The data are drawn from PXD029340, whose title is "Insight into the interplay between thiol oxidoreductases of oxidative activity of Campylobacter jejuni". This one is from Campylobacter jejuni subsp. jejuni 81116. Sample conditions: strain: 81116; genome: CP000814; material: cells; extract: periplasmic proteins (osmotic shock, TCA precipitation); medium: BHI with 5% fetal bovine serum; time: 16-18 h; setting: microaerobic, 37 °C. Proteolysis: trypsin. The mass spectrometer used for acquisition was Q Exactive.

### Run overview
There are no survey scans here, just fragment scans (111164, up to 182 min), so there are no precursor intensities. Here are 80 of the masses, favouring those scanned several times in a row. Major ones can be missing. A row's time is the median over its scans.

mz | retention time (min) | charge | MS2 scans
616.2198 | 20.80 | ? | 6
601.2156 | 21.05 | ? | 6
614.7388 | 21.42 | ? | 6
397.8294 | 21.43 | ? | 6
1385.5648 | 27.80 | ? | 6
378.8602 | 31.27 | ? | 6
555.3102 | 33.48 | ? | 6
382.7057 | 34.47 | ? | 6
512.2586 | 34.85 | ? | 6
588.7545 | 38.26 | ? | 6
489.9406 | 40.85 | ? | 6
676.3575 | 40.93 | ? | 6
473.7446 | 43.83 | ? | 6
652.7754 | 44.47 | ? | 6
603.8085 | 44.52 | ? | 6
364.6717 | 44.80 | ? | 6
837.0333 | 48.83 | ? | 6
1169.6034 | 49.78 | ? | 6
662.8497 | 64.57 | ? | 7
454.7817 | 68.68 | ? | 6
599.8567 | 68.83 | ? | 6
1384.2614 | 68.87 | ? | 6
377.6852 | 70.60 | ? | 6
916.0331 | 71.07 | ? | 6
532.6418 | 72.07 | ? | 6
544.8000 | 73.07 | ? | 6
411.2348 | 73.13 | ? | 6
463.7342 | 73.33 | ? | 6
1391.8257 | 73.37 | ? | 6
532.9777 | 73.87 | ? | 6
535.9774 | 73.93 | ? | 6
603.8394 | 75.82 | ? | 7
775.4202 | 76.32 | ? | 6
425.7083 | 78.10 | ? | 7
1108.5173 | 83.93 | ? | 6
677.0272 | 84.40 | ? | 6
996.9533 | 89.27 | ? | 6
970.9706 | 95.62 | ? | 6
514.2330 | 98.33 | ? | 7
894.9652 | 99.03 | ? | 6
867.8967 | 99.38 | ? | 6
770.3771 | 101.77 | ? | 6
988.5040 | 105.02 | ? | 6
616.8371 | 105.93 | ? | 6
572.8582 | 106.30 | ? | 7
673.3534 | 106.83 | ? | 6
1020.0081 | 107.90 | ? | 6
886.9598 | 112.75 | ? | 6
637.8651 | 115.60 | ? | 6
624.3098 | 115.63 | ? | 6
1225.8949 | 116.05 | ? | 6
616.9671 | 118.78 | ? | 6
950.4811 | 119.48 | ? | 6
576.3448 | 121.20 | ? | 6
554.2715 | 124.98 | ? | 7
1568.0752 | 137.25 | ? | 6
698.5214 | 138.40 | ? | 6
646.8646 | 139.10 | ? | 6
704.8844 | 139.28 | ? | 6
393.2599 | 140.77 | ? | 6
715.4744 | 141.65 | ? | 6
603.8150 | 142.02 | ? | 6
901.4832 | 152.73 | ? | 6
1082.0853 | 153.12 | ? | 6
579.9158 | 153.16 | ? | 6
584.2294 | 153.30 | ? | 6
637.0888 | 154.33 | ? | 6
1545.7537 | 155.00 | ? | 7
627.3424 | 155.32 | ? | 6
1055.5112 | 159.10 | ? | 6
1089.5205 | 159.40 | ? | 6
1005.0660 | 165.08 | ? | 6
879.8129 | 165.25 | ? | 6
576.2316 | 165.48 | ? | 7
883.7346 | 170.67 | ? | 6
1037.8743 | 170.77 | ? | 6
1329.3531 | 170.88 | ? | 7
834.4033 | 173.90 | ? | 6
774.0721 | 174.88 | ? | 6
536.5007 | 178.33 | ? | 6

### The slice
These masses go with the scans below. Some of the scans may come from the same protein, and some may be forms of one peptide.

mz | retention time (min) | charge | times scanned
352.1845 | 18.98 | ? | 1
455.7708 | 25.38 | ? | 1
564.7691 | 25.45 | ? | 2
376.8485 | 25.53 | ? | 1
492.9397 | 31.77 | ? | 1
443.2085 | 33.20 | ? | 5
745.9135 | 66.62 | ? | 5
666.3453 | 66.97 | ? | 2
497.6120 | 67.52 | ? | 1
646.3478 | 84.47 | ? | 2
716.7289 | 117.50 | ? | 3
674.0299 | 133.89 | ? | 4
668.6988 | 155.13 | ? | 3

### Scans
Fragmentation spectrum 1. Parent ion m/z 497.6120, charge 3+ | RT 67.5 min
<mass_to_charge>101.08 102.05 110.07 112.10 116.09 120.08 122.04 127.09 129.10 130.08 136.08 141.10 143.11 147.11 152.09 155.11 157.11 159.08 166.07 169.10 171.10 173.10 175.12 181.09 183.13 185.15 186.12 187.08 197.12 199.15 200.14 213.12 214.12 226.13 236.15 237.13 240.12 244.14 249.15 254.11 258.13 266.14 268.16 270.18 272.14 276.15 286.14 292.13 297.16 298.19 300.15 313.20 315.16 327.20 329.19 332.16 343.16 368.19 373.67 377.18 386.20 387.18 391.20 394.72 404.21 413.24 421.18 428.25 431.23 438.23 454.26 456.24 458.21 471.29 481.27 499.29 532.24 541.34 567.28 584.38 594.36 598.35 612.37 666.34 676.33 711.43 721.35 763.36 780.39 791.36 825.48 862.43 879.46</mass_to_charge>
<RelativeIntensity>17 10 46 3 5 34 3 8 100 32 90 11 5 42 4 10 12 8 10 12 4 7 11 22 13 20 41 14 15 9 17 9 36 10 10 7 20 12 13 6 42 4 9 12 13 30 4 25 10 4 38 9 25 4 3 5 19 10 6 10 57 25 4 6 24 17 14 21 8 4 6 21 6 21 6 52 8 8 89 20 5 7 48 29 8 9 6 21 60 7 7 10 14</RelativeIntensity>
Identified fragments: 129.10 -> y1-18, 130.08 -> y1-17, 136.08 -> Y immonium, 200.14 -> b2, 276.15 -> y2, 297.16 -> b3-18, 300.15 -> internal DAI, 315.16 -> b3, 327.20 -> internal LVN, 368.19 -> b4-18, 377.18 -> internal NVY, 386.20 -> b4, 387.18 -> y3-17, 391.20 -> internal VYQ, 413.24 -> b8^2, 428.25 -> internal KDAI, 431.23 -> y7-18^2, 471.29 -> a5, 481.27 -> b5-18, 499.29 -> b5, 567.28 -> y4, 584.38 -> a6, 594.36 -> b6-18, 612.37 -> b6, 666.34 -> y5, 711.43 -> b7, 763.36 -> y6-17, 780.39 -> y6, 825.48 -> b8, 862.43 -> y7-17, 879.46 -> y7
Proposed sequence: AKDAILVNVYQEK
How sure: 0.99
Protein: Putative peptidyl-prolyl cis-trans isomerase Cbf2 (cbf2, Q0PAS1)

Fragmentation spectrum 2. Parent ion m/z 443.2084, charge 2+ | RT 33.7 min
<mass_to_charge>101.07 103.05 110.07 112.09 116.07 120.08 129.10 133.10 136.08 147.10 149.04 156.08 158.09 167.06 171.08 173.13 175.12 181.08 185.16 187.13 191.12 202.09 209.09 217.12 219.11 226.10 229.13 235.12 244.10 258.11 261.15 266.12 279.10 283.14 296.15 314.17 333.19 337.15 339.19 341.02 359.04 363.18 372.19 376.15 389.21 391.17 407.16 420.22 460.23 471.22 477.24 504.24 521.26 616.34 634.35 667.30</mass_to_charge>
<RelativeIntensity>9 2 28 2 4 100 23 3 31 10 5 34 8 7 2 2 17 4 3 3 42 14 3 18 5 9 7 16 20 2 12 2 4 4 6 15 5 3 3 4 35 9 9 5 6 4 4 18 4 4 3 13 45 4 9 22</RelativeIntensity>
Identified fragments: 101.07 -> Q immonium, 120.08 -> F immonium, 136.08 -> Y immonium, 191.12 -> a2, 219.11 -> b2, 261.15 -> y2, 372.19 -> y3-17, 389.21 -> y3, 407.16 -> internal YDQ, 504.24 -> y4, 667.30 -> y5
Proposed sequence: AFYDQNK
How sure: 0.95
Protein: Putative peptidyl-prolyl cis-trans isomerase Cbf2 (cbf2, Q0PAS1)

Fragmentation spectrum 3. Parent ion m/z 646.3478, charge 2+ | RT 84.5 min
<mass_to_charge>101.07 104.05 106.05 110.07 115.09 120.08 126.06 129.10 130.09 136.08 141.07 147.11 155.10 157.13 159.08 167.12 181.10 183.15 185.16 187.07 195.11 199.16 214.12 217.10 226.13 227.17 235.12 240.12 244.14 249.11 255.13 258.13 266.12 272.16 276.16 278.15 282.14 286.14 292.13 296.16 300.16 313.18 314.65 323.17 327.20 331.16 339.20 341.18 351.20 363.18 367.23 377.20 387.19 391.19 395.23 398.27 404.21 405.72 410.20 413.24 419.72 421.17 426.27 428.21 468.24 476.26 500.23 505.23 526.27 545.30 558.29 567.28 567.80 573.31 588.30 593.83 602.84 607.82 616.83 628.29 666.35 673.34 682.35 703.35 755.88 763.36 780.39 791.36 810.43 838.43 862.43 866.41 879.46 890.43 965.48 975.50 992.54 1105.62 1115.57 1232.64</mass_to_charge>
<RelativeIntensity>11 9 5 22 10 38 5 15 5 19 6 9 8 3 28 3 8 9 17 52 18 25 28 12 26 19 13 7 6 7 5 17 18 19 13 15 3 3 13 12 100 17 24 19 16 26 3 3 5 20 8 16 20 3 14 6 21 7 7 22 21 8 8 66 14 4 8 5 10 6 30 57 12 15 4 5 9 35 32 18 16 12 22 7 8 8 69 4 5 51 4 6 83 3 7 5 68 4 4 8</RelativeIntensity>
Relative to scan 1, this peptide measures about 199.13 Da lighter. Shared peaks include that scan's y2, y4, y5, y6 and y7. Moved by the same mass: scan 1's b4 to 187.07 (b2 here), b5 to 300.16 (b3 here), b6 to 413.24 (b4 here).
Identified fragments: 101.07 -> Q immonium, 130.09 -> y1-17, 136.08 -> Y immonium, 147.11 -> y1, 159.08 -> a2, 187.07 -> b2, 272.16 -> a3, 276.16 -> y2, 282.14 -> b3-18, 300.16 -> b3, 327.20 -> internal LVN, 387.19 -> y3-17, 391.19 -> internal VYQ, 395.23 -> b4-18, 404.21 -> y3, 413.24 -> b4, 421.17 -> internal YQE, 426.27 -> internal LVNV, 567.28 -> y4, 666.35 -> y5, 763.36 -> y6-17, 780.39 -> y6, 862.43 -> y7-17, 879.46 -> y7, 992.54 -> y8, 1105.62 -> y9
Proposed sequence: DAILVNVYQEK
How sure: 0.99
Protein: Putative peptidyl-prolyl cis-trans isomerase Cbf2 (cbf2, Q0PAS1)

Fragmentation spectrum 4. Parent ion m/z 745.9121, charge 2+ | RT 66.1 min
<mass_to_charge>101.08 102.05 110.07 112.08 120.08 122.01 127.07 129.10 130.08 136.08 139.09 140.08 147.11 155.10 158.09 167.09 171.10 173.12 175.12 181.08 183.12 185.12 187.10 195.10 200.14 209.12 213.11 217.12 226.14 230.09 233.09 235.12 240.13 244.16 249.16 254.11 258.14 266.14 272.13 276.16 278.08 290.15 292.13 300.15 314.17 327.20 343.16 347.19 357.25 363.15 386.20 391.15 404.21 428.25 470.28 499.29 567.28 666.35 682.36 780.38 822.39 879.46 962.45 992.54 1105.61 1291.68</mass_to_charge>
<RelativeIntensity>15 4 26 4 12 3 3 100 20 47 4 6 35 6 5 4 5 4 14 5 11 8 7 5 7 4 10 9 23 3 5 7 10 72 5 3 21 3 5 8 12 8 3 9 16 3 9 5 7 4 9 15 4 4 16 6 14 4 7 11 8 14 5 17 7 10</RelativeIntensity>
Same neutral mass as scan 1, in a different charge state. Recurring here: that scan's b4, b5, y2, y4, y5, y6 and y7.
Identified fragments: 129.10 -> y1-18, 136.08 -> Y immonium, 147.11 -> y1, 258.14 -> y2-18, 276.16 -> y2, 327.20 -> internal LVN, 386.20 -> b4, 404.21 -> y3, 428.25 -> internal KDAI, 499.29 -> b5, 567.28 -> y4, 666.35 -> y5, 780.38 -> y6, 879.46 -> y7, 992.54 -> y8, 1105.61 -> y9, 1291.68 -> y11
Proposed sequence: AKDAILVNVYQEK
How sure: 0.99
Protein: Putative peptidyl-prolyl cis-trans isomerase Cbf2 (cbf2, Q0PAS1)

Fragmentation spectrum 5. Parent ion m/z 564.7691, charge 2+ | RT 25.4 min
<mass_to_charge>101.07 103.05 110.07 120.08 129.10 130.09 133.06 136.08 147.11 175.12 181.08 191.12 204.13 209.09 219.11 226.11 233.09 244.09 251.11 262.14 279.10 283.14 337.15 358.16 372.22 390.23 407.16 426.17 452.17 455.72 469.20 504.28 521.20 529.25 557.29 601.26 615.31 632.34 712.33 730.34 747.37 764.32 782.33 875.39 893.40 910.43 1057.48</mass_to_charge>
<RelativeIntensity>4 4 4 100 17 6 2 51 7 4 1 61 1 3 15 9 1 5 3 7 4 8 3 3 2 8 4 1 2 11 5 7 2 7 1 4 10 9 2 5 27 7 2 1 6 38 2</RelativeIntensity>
Relative to scan 2, this peptide measures about 243.12 Da heavier. The peaks in common include that scan's b2. Shifted by that mass: that scan's y2 to 504.28 (y4 here), y3 to 632.34 (y5 here), y4 to 747.37 (y6 here), y5 to 910.43 (y7 here).
Identified fragments: 120.08 -> F immonium, 130.09 -> y1-17, 136.08 -> Y immonium, 147.11 -> y1, 191.12 -> a2, 219.11 -> b2, 244.09 -> internal DQ, 262.14 -> y2, 279.10 -> internal YD, 372.22 -> y3-18, 426.17 -> internal FYD, 455.72 -> y7^2, 504.28 -> y4, 521.20 -> internal YDQN, 529.25 -> y8^2, 615.31 -> y5-17, 632.34 -> y5, 730.34 -> y6-17, 747.37 -> y6, 893.40 -> y7-17, 910.43 -> y7
Proposed sequence: AFYDQNKDK
How sure: 0.99
Protein: Putative peptidyl-prolyl cis-trans isomerase Cbf2 (cbf2, Q0PAS1)

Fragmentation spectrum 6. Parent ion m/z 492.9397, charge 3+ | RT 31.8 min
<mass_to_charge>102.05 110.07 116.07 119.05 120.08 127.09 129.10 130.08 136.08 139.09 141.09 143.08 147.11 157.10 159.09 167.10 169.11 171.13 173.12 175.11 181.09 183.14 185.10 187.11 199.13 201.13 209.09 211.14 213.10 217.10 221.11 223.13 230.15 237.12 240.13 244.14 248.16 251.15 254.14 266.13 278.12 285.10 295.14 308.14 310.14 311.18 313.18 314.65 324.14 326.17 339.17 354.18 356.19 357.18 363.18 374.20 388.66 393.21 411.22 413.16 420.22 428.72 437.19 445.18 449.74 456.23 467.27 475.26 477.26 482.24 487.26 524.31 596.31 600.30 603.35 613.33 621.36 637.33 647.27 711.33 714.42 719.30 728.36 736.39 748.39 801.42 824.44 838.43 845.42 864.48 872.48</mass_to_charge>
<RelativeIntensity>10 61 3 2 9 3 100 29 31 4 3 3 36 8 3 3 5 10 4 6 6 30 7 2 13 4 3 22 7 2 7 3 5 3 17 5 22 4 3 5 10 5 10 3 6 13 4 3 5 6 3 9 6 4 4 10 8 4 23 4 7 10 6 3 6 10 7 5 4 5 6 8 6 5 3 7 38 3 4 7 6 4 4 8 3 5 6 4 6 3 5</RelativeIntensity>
Identified fragments: 116.07 -> y2-17^2, 120.08 -> b2-18^2, 129.10 -> y1-18, 136.08 -> Y immonium, 147.11 -> y1, 230.15 -> y2-18, 240.13 -> b2-17, 248.16 -> y2, 311.18 -> y5^2, 326.17 -> internal DPL, 354.18 -> b3-17, 356.19 -> internal QNL, 393.21 -> y3-18, 411.22 -> y3, 420.22 -> b7-17^2, 428.72 -> b7^2, 467.27 -> b4-17, 475.26 -> internal PLYT, 477.26 -> b8^2, 487.26 -> prec-17^3, 524.31 -> y4, 596.31 -> b5-17, 603.35 -> y5-18, 613.33 -> b5, 621.36 -> y5, 736.39 -> y6, 838.43 -> b7-18, 864.48 -> y7
Proposed sequence: KQNLEKDPLYTK
How sure: 0.99
Protein: Putative peptidyl-prolyl cis-trans isomerase Cbf2 (cbf2, Q0PAS1)

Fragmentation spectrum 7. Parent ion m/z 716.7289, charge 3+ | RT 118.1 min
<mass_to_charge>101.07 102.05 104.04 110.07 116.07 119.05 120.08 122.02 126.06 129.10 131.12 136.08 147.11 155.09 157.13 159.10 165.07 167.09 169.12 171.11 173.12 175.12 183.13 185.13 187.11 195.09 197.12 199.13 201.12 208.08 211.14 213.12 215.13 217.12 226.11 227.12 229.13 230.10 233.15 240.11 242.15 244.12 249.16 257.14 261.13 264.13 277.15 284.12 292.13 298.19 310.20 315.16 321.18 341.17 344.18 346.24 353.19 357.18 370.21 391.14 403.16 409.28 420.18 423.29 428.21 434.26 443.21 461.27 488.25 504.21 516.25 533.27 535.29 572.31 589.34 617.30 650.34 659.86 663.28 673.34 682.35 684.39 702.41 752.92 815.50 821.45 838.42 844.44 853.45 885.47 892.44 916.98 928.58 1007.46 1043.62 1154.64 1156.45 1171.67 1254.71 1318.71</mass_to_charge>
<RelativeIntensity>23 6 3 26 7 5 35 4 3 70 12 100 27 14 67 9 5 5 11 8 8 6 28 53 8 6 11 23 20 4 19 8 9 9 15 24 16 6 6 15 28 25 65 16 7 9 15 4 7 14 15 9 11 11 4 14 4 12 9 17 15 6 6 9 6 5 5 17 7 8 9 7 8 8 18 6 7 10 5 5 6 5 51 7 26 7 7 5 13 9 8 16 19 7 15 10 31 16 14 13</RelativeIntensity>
Identified fragments: 136.08 -> Y immonium, 157.13 -> a2, 185.13 -> b2, 346.24 -> y3, 357.18 -> internal QDL, 370.21 -> internal IQQ, 461.27 -> y4, 504.21 -> internal IM[Oxidation]QD, 533.27 -> internal IQQY, 572.31 -> y5-17, 589.34 -> y5, 659.86 -> y11^2, 702.41 -> y6, 815.50 -> y7, 853.45 -> y14-17^2, 916.98 -> y15-18^2, 928.58 -> y8, 1043.62 -> y9, 1154.64 -> y10-17, 1171.67 -> y10, 1254.71 -> y11-64, 1318.71 -> y11
Proposed sequence: ALIQQYIM[Oxidation]QDLILQDAKK
How sure: 0.85
Other contenders: ALLQQYIM[Oxidation]QDLILQDAKK, 0.10
These differ only by I and L, which have the same mass.
Protein: Putative peptidyl-prolyl cis-trans isomerase Cbf2 (cbf2, Q0PAS1)
Another precursor seems to contribute: YIC[Methylthio]DNQDTISSK, 2+, precursor 716.81. Ions: 277.15 -> b2, 321.18 -> y3, 434.26 -> y4, 650.34 -> y6, 892.44 -> y8

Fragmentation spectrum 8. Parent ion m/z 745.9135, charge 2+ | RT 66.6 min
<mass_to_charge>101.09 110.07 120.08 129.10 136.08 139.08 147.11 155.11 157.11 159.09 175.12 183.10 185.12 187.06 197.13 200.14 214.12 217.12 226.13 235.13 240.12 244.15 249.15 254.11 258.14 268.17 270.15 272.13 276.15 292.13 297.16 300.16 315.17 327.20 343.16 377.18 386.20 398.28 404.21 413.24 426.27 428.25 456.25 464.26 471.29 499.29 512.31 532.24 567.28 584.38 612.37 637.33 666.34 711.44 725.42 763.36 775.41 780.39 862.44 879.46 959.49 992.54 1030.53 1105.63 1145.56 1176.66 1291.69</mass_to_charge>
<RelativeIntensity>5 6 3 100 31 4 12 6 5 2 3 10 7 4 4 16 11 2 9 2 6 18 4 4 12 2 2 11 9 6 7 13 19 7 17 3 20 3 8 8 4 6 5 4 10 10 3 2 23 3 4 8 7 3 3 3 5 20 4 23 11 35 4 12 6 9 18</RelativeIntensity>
The same neutral mass as scan 1, in a different charge state. Recurring here: scan 1's b6, b7, b8^2, y2, y4, y5, y6 and y7.
Identified fragments: 129.10 -> y1-18, 136.08 -> Y immonium, 147.11 -> y1, 200.14 -> b2, 214.12 -> internal VN, 276.15 -> y2, 292.13 -> internal YQ, 297.16 -> b3-18, 300.16 -> internal DAI, 315.17 -> b3, 327.20 -> internal LVN, 377.18 -> internal NVY, 386.20 -> b4, 404.21 -> y3, 413.24 -> b8^2, 426.27 -> internal LVNV, 428.25 -> internal KDAI, 471.29 -> a5, 499.29 -> b5, 567.28 -> y4, 584.38 -> a6, 612.37 -> b6, 666.34 -> y5, 711.44 -> b7, 763.36 -> y6-17, 780.39 -> y6, 879.46 -> y7, 992.54 -> y8, 1105.63 -> y9, 1176.66 -> y10, 1291.69 -> y11
Proposed sequence: AKDAILVNVYQEK
How sure: 0.99
Protein: Putative peptidyl-prolyl cis-trans isomerase Cbf2 (cbf2, Q0PAS1)

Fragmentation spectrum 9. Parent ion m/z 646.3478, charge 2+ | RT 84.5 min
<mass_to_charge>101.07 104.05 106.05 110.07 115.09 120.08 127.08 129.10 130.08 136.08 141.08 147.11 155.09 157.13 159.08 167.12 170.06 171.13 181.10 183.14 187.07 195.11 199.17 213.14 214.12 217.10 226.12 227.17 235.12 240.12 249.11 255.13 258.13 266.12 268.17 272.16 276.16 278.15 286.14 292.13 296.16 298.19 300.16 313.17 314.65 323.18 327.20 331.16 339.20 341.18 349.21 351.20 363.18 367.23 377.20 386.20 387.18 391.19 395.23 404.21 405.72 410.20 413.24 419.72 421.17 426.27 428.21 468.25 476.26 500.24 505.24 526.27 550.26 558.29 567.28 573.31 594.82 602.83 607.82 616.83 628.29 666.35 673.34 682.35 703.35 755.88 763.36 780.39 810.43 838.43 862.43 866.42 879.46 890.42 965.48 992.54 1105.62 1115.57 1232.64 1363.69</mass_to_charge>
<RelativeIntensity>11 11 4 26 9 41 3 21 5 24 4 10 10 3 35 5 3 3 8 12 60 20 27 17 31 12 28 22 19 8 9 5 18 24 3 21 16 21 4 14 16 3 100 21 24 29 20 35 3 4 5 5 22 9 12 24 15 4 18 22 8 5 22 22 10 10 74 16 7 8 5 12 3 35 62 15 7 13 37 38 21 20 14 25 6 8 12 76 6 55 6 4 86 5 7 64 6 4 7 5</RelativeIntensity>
The same precursor as scan 3 and at about the same time. Shared peaks include that scan's y1, y2, y4, y5, y6, y7, y8 and y9.
Identified fragments: 101.07 -> Q immonium, 136.08 -> Y immonium, 147.11 -> y1, 159.08 -> a2, 187.07 -> b2, 272.16 -> a3, 276.16 -> y2, 300.16 -> b3, 327.20 -> internal LVN, 386.20 -> y3-18, 391.19 -> internal VYQ, 395.23 -> b4-18, 413.24 -> b4, 421.17 -> internal YQE, 426.27 -> internal LVNV, 505.24 -> internal NVYQ, 550.26 -> y4-17, 567.28 -> y4, 666.35 -> y5, 763.36 -> y6-17, 780.39 -> y6, 862.43 -> y7-17, 879.46 -> y7, 992.54 -> y8, 1105.62 -> y9
Proposed sequence: DAILVNVYQEK
How sure: 0.99
Protein: Putative peptidyl-prolyl cis-trans isomerase Cbf2 (cbf2, Q0PAS1)

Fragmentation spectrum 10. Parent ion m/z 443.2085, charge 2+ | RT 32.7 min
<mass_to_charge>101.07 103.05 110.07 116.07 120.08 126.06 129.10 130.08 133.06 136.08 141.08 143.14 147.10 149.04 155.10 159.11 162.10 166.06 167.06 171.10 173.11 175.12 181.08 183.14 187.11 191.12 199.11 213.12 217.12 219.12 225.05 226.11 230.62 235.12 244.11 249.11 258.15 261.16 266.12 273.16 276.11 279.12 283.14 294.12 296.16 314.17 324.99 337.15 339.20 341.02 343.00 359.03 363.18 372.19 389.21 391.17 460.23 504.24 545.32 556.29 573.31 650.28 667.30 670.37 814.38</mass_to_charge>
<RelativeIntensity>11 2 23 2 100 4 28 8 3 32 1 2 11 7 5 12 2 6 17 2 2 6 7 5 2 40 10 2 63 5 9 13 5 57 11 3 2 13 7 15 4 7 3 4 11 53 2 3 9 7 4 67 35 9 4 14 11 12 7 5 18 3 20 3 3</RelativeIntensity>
The same precursor as scan 2. The peaks in common include that scan's b2, y2, y3, y4 and y5.
Identified fragments: 120.08 -> F immonium, 136.08 -> Y immonium, 191.12 -> a2, 219.12 -> b2, 244.11 -> y4-17^2, 261.16 -> y2, 372.19 -> y3-17, 389.21 -> y3, 504.24 -> y4, 650.28 -> y5-17, 667.30 -> y5, 814.38 -> y6
Proposed sequence: AFYDQNK
How sure: 0.99
Protein: Putative peptidyl-prolyl cis-trans isomerase Cbf2 (cbf2, Q0PAS1)

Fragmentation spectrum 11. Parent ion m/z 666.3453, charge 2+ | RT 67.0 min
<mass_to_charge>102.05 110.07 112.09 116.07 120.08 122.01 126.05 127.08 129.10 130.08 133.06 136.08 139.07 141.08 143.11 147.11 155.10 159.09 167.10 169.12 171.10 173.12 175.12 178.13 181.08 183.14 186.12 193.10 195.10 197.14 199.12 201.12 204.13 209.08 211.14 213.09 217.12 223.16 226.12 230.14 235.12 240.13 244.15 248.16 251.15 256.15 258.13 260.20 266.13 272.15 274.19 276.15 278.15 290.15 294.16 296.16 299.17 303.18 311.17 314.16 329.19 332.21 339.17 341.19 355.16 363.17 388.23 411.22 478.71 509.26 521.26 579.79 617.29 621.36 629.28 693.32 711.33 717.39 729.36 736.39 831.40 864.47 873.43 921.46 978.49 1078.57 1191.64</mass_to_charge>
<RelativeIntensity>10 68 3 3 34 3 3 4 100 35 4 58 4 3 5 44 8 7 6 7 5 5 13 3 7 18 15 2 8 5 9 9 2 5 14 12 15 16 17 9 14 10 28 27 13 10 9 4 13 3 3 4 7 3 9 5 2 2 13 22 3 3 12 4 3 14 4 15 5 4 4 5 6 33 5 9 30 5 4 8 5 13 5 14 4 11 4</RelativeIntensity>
Compared with scan 6, the neutral mass is about 145.12 Da lighter. Recurring here: scan 6's y1, y2, y3, y5, y6 and y7.
Identified fragments: 136.08 -> Y immonium, 147.11 -> y1, 248.16 -> y2, 290.15 -> b5-17^2, 311.17 -> a3, 339.17 -> b3, 411.22 -> y3, 621.36 -> y5, 693.32 -> b6-18, 711.33 -> b6, 736.39 -> y6, 864.47 -> y7, 921.46 -> b8
Proposed sequence: [Gln->pyro-Glu]-QNLEKDPLYTK
How sure: 0.99
Protein: Putative peptidyl-prolyl cis-trans isomerase Cbf2 (cbf2, Q0PAS1)

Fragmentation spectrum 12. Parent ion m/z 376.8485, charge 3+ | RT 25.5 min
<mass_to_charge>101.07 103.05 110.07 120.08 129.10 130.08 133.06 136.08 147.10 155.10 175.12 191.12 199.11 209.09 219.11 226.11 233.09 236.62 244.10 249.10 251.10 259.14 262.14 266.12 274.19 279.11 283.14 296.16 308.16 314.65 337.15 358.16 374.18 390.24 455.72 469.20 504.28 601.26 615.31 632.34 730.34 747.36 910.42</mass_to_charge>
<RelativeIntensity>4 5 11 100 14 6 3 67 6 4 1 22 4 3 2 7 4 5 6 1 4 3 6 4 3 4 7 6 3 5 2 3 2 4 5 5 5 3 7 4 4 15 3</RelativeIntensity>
The same neutral mass as scan 5, in a different charge state and at about the same time. Shared peaks include scan 5's b2, y2, y4, y5, y6, y7 and y7^2.
Identified fragments: 120.08 -> F immonium, 129.10 -> y1-18, 136.08 -> Y immonium, 191.12 -> a2, 219.11 -> b2, 262.14 -> y2, 308.16 -> y5-17^2, 374.18 -> y6^2, 390.24 -> y3, 455.72 -> y7^2, 504.28 -> y4, 615.31 -> y5-17, 632.34 -> y5, 730.34 -> y6-17, 747.36 -> y6, 910.42 -> y7
Proposed sequence: AFYDQNKDK
How sure: 0.99
Protein: Putative peptidyl-prolyl cis-trans isomerase Cbf2 (cbf2, Q0PAS1)

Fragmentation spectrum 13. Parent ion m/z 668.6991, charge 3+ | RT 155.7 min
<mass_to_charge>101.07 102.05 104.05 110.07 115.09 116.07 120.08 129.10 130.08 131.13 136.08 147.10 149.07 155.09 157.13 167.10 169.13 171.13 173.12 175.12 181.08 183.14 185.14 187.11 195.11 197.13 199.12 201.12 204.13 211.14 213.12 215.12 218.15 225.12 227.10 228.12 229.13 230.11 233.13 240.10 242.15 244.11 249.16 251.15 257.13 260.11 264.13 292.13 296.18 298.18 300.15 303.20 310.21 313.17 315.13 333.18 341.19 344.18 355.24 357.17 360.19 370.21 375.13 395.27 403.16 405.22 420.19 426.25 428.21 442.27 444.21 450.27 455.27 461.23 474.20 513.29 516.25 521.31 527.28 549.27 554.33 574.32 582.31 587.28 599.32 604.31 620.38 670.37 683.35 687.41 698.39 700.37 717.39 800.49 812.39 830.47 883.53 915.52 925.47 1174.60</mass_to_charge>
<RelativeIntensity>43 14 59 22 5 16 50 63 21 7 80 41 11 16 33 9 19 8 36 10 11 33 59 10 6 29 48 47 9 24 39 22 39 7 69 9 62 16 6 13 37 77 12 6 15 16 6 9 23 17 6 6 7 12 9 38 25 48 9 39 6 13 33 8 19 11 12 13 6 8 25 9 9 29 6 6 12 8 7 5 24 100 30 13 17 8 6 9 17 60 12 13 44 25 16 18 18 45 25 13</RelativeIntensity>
Identified fragments: 101.07 -> Q immonium, 104.05 -> M immonium, 136.08 -> Y immonium, 157.13 -> a2, 201.12 -> y2-17, 218.15 -> y2, 315.13 -> internal QDA, 333.18 -> y3, 357.17 -> internal QDL, 370.21 -> internal IQQ, 375.13 -> internal MQD, 405.22 -> internal QYI, 420.19 -> internal QQY, 428.21 -> internal LQDA, 444.21 -> y4-17, 461.23 -> y4, 554.33 -> b5, 574.32 -> y5, 670.37 -> y6-17, 687.41 -> y6, 700.37 -> b6-17, 717.39 -> b6, 800.49 -> y7, 830.47 -> b7, 915.52 -> y8, 1174.60 -> y10
Proposed sequence: ALIQQYIMQDLILQDAK
How sure: 0.85
Other contenders: ALLQQYIMQDLILQDAK, 0.10
These differ only by I and L, which have the same mass.
Protein: Putative peptidyl-prolyl cis-trans isomerase Cbf2 (cbf2, Q0PAS1)

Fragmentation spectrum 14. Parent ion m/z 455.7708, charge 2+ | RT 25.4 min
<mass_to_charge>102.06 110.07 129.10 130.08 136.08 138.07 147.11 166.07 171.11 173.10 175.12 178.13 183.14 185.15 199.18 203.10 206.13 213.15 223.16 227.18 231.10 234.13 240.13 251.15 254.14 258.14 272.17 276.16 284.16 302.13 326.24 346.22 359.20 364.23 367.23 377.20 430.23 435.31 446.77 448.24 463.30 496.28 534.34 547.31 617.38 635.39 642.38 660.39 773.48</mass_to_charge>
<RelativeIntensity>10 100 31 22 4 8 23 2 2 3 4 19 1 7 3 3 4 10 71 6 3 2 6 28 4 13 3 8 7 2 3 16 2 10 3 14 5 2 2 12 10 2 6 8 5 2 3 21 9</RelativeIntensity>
Identified fragments: 102.06 -> E immonium, 110.07 -> H immonium, 129.10 -> y1-18, 130.08 -> y1-17, 147.11 -> y1, 171.11 -> internal VA, 199.18 -> internal IL-28, 203.10 -> internal TE-28, 223.16 -> a2, 227.18 -> internal IL, 231.10 -> internal TE, 251.15 -> b2, 258.14 -> y2-18, 276.16 -> y2, 302.13 -> internal ATE, 346.22 -> b3-18, 364.23 -> b3, 377.20 -> y3, 430.23 -> y4-18, 446.77 -> prec-18^2, 448.24 -> y4, 463.30 -> b4, 534.34 -> b5, 547.31 -> y5, 617.38 -> b6-18, 635.39 -> b6, 642.38 -> y6-18, 660.39 -> y6, 773.48 -> y7
Proposed sequence: HILVATEK
How sure: 0.99
Protein: Putative peptidyl-prolyl cis-trans isomerase Cbf2 (cbf2, Q0PAS1)

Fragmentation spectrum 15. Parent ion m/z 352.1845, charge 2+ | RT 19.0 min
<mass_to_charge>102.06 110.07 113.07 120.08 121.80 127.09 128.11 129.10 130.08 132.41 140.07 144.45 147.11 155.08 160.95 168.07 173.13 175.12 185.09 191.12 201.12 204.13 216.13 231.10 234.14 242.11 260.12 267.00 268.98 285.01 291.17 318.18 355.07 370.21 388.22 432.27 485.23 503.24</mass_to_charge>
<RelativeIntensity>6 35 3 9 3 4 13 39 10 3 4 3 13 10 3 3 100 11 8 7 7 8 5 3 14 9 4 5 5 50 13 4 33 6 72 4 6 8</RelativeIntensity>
Identified fragments: 127.09 -> internal PG-28, 129.10 -> y1-18, 147.11 -> y1, 155.08 -> internal PG, 173.13 -> a2, 201.12 -> b2, 216.13 -> y2-18, 234.14 -> y2, 242.11 -> internal PGS, 291.17 -> y3, 370.21 -> y4-18, 388.22 -> y4, 485.23 -> y5-18, 503.24 -> y5
Proposed sequence: SIDPGSK
How sure: 0.99
Protein: Putative peptidyl-prolyl cis-trans isomerase Cbf2 (cbf2, Q0PAS1)

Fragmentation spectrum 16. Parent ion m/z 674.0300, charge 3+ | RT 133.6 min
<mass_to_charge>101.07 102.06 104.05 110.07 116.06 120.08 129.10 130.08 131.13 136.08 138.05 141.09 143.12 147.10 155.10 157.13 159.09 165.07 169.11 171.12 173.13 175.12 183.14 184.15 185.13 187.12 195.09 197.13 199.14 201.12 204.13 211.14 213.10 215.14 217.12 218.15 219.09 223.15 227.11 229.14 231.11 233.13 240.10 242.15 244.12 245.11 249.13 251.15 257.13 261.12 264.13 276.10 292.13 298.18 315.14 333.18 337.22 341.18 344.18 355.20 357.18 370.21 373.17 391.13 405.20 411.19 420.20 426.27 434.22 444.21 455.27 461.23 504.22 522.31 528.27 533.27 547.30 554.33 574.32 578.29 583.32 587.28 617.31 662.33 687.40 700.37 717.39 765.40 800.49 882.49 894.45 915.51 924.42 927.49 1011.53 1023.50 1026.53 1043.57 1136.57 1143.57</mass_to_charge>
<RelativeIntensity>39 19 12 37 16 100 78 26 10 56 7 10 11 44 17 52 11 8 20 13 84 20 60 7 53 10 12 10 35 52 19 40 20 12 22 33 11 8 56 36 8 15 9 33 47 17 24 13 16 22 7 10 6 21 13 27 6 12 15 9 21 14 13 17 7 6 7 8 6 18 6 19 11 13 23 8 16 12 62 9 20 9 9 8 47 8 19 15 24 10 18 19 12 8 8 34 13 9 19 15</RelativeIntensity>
Against scan 13, the neutral mass is about 15.99 Da heavier. Shared peaks include scan 13's b6, y2, y3, y4, y5, y6, y7 and y8.
Identified fragments: 104.05 -> M immonium, 136.08 -> Y immonium, 157.13 -> a2, 185.13 -> b2, 201.12 -> y2-17, 218.15 -> y2, 333.18 -> y3, 357.18 -> internal QDL, 370.21 -> internal IQQ, 391.13 -> internal M[Oxidation]QD, 426.27 -> b4, 444.21 -> y4-17, 461.23 -> y4, 533.27 -> internal IQQY, 554.33 -> b5, 574.32 -> y5, 687.40 -> y6, 700.37 -> b6-17, 717.39 -> b6, 800.49 -> y7, 915.51 -> y8, 1026.53 -> y9-17, 1043.57 -> y9
Proposed sequence: ALIQQYIM[Oxidation]QDLILQDAK
How sure: 0.85
Other contenders: ALLQQYIM[Oxidation]QDLILQDAK, 0.10
These differ only by I and L, which have the same mass.
Protein: Putative peptidyl-prolyl cis-trans isomerase Cbf2 (cbf2, Q0PAS1)

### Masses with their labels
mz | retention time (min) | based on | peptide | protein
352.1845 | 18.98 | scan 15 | SIDPGSK | cbf2
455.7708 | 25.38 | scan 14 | HILVATEK | cbf2
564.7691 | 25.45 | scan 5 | AFYDQNKDK | cbf2
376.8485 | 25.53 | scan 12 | AFYDQNKDK | cbf2
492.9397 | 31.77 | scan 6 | KQNLEKDPLYTK | cbf2
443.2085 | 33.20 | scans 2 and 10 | AFYDQNK | cbf2
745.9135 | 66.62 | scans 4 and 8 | AKDAILVNVYQEK | cbf2
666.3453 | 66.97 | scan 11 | [Gln->pyro-Glu]-QNLEKDPLYTK | cbf2
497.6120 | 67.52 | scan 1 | AKDAILVNVYQEK | cbf2
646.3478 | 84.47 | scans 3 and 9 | DAILVNVYQEK | cbf2
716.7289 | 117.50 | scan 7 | ALIQQYIM[Oxidation]QDLILQDAKK | cbf2
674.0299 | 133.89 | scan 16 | ALIQQYIM[Oxidation]QDLILQDAK | cbf2
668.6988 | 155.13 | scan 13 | ALIQQYIMQDLILQDAK | cbf2

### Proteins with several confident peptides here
- Scans 1, 2, 3, 4, 5, 6, 7, 8, 9, 10, 11, 12, 13, 14, 15 and 16: 10 peptides of Putative peptidyl-prolyl cis-trans isomerase Cbf2 (cbf2, Q0PAS1). These scans cover residues 60-88, 93-105, 119-127, 138-145 and 174-180 of its 273 residues.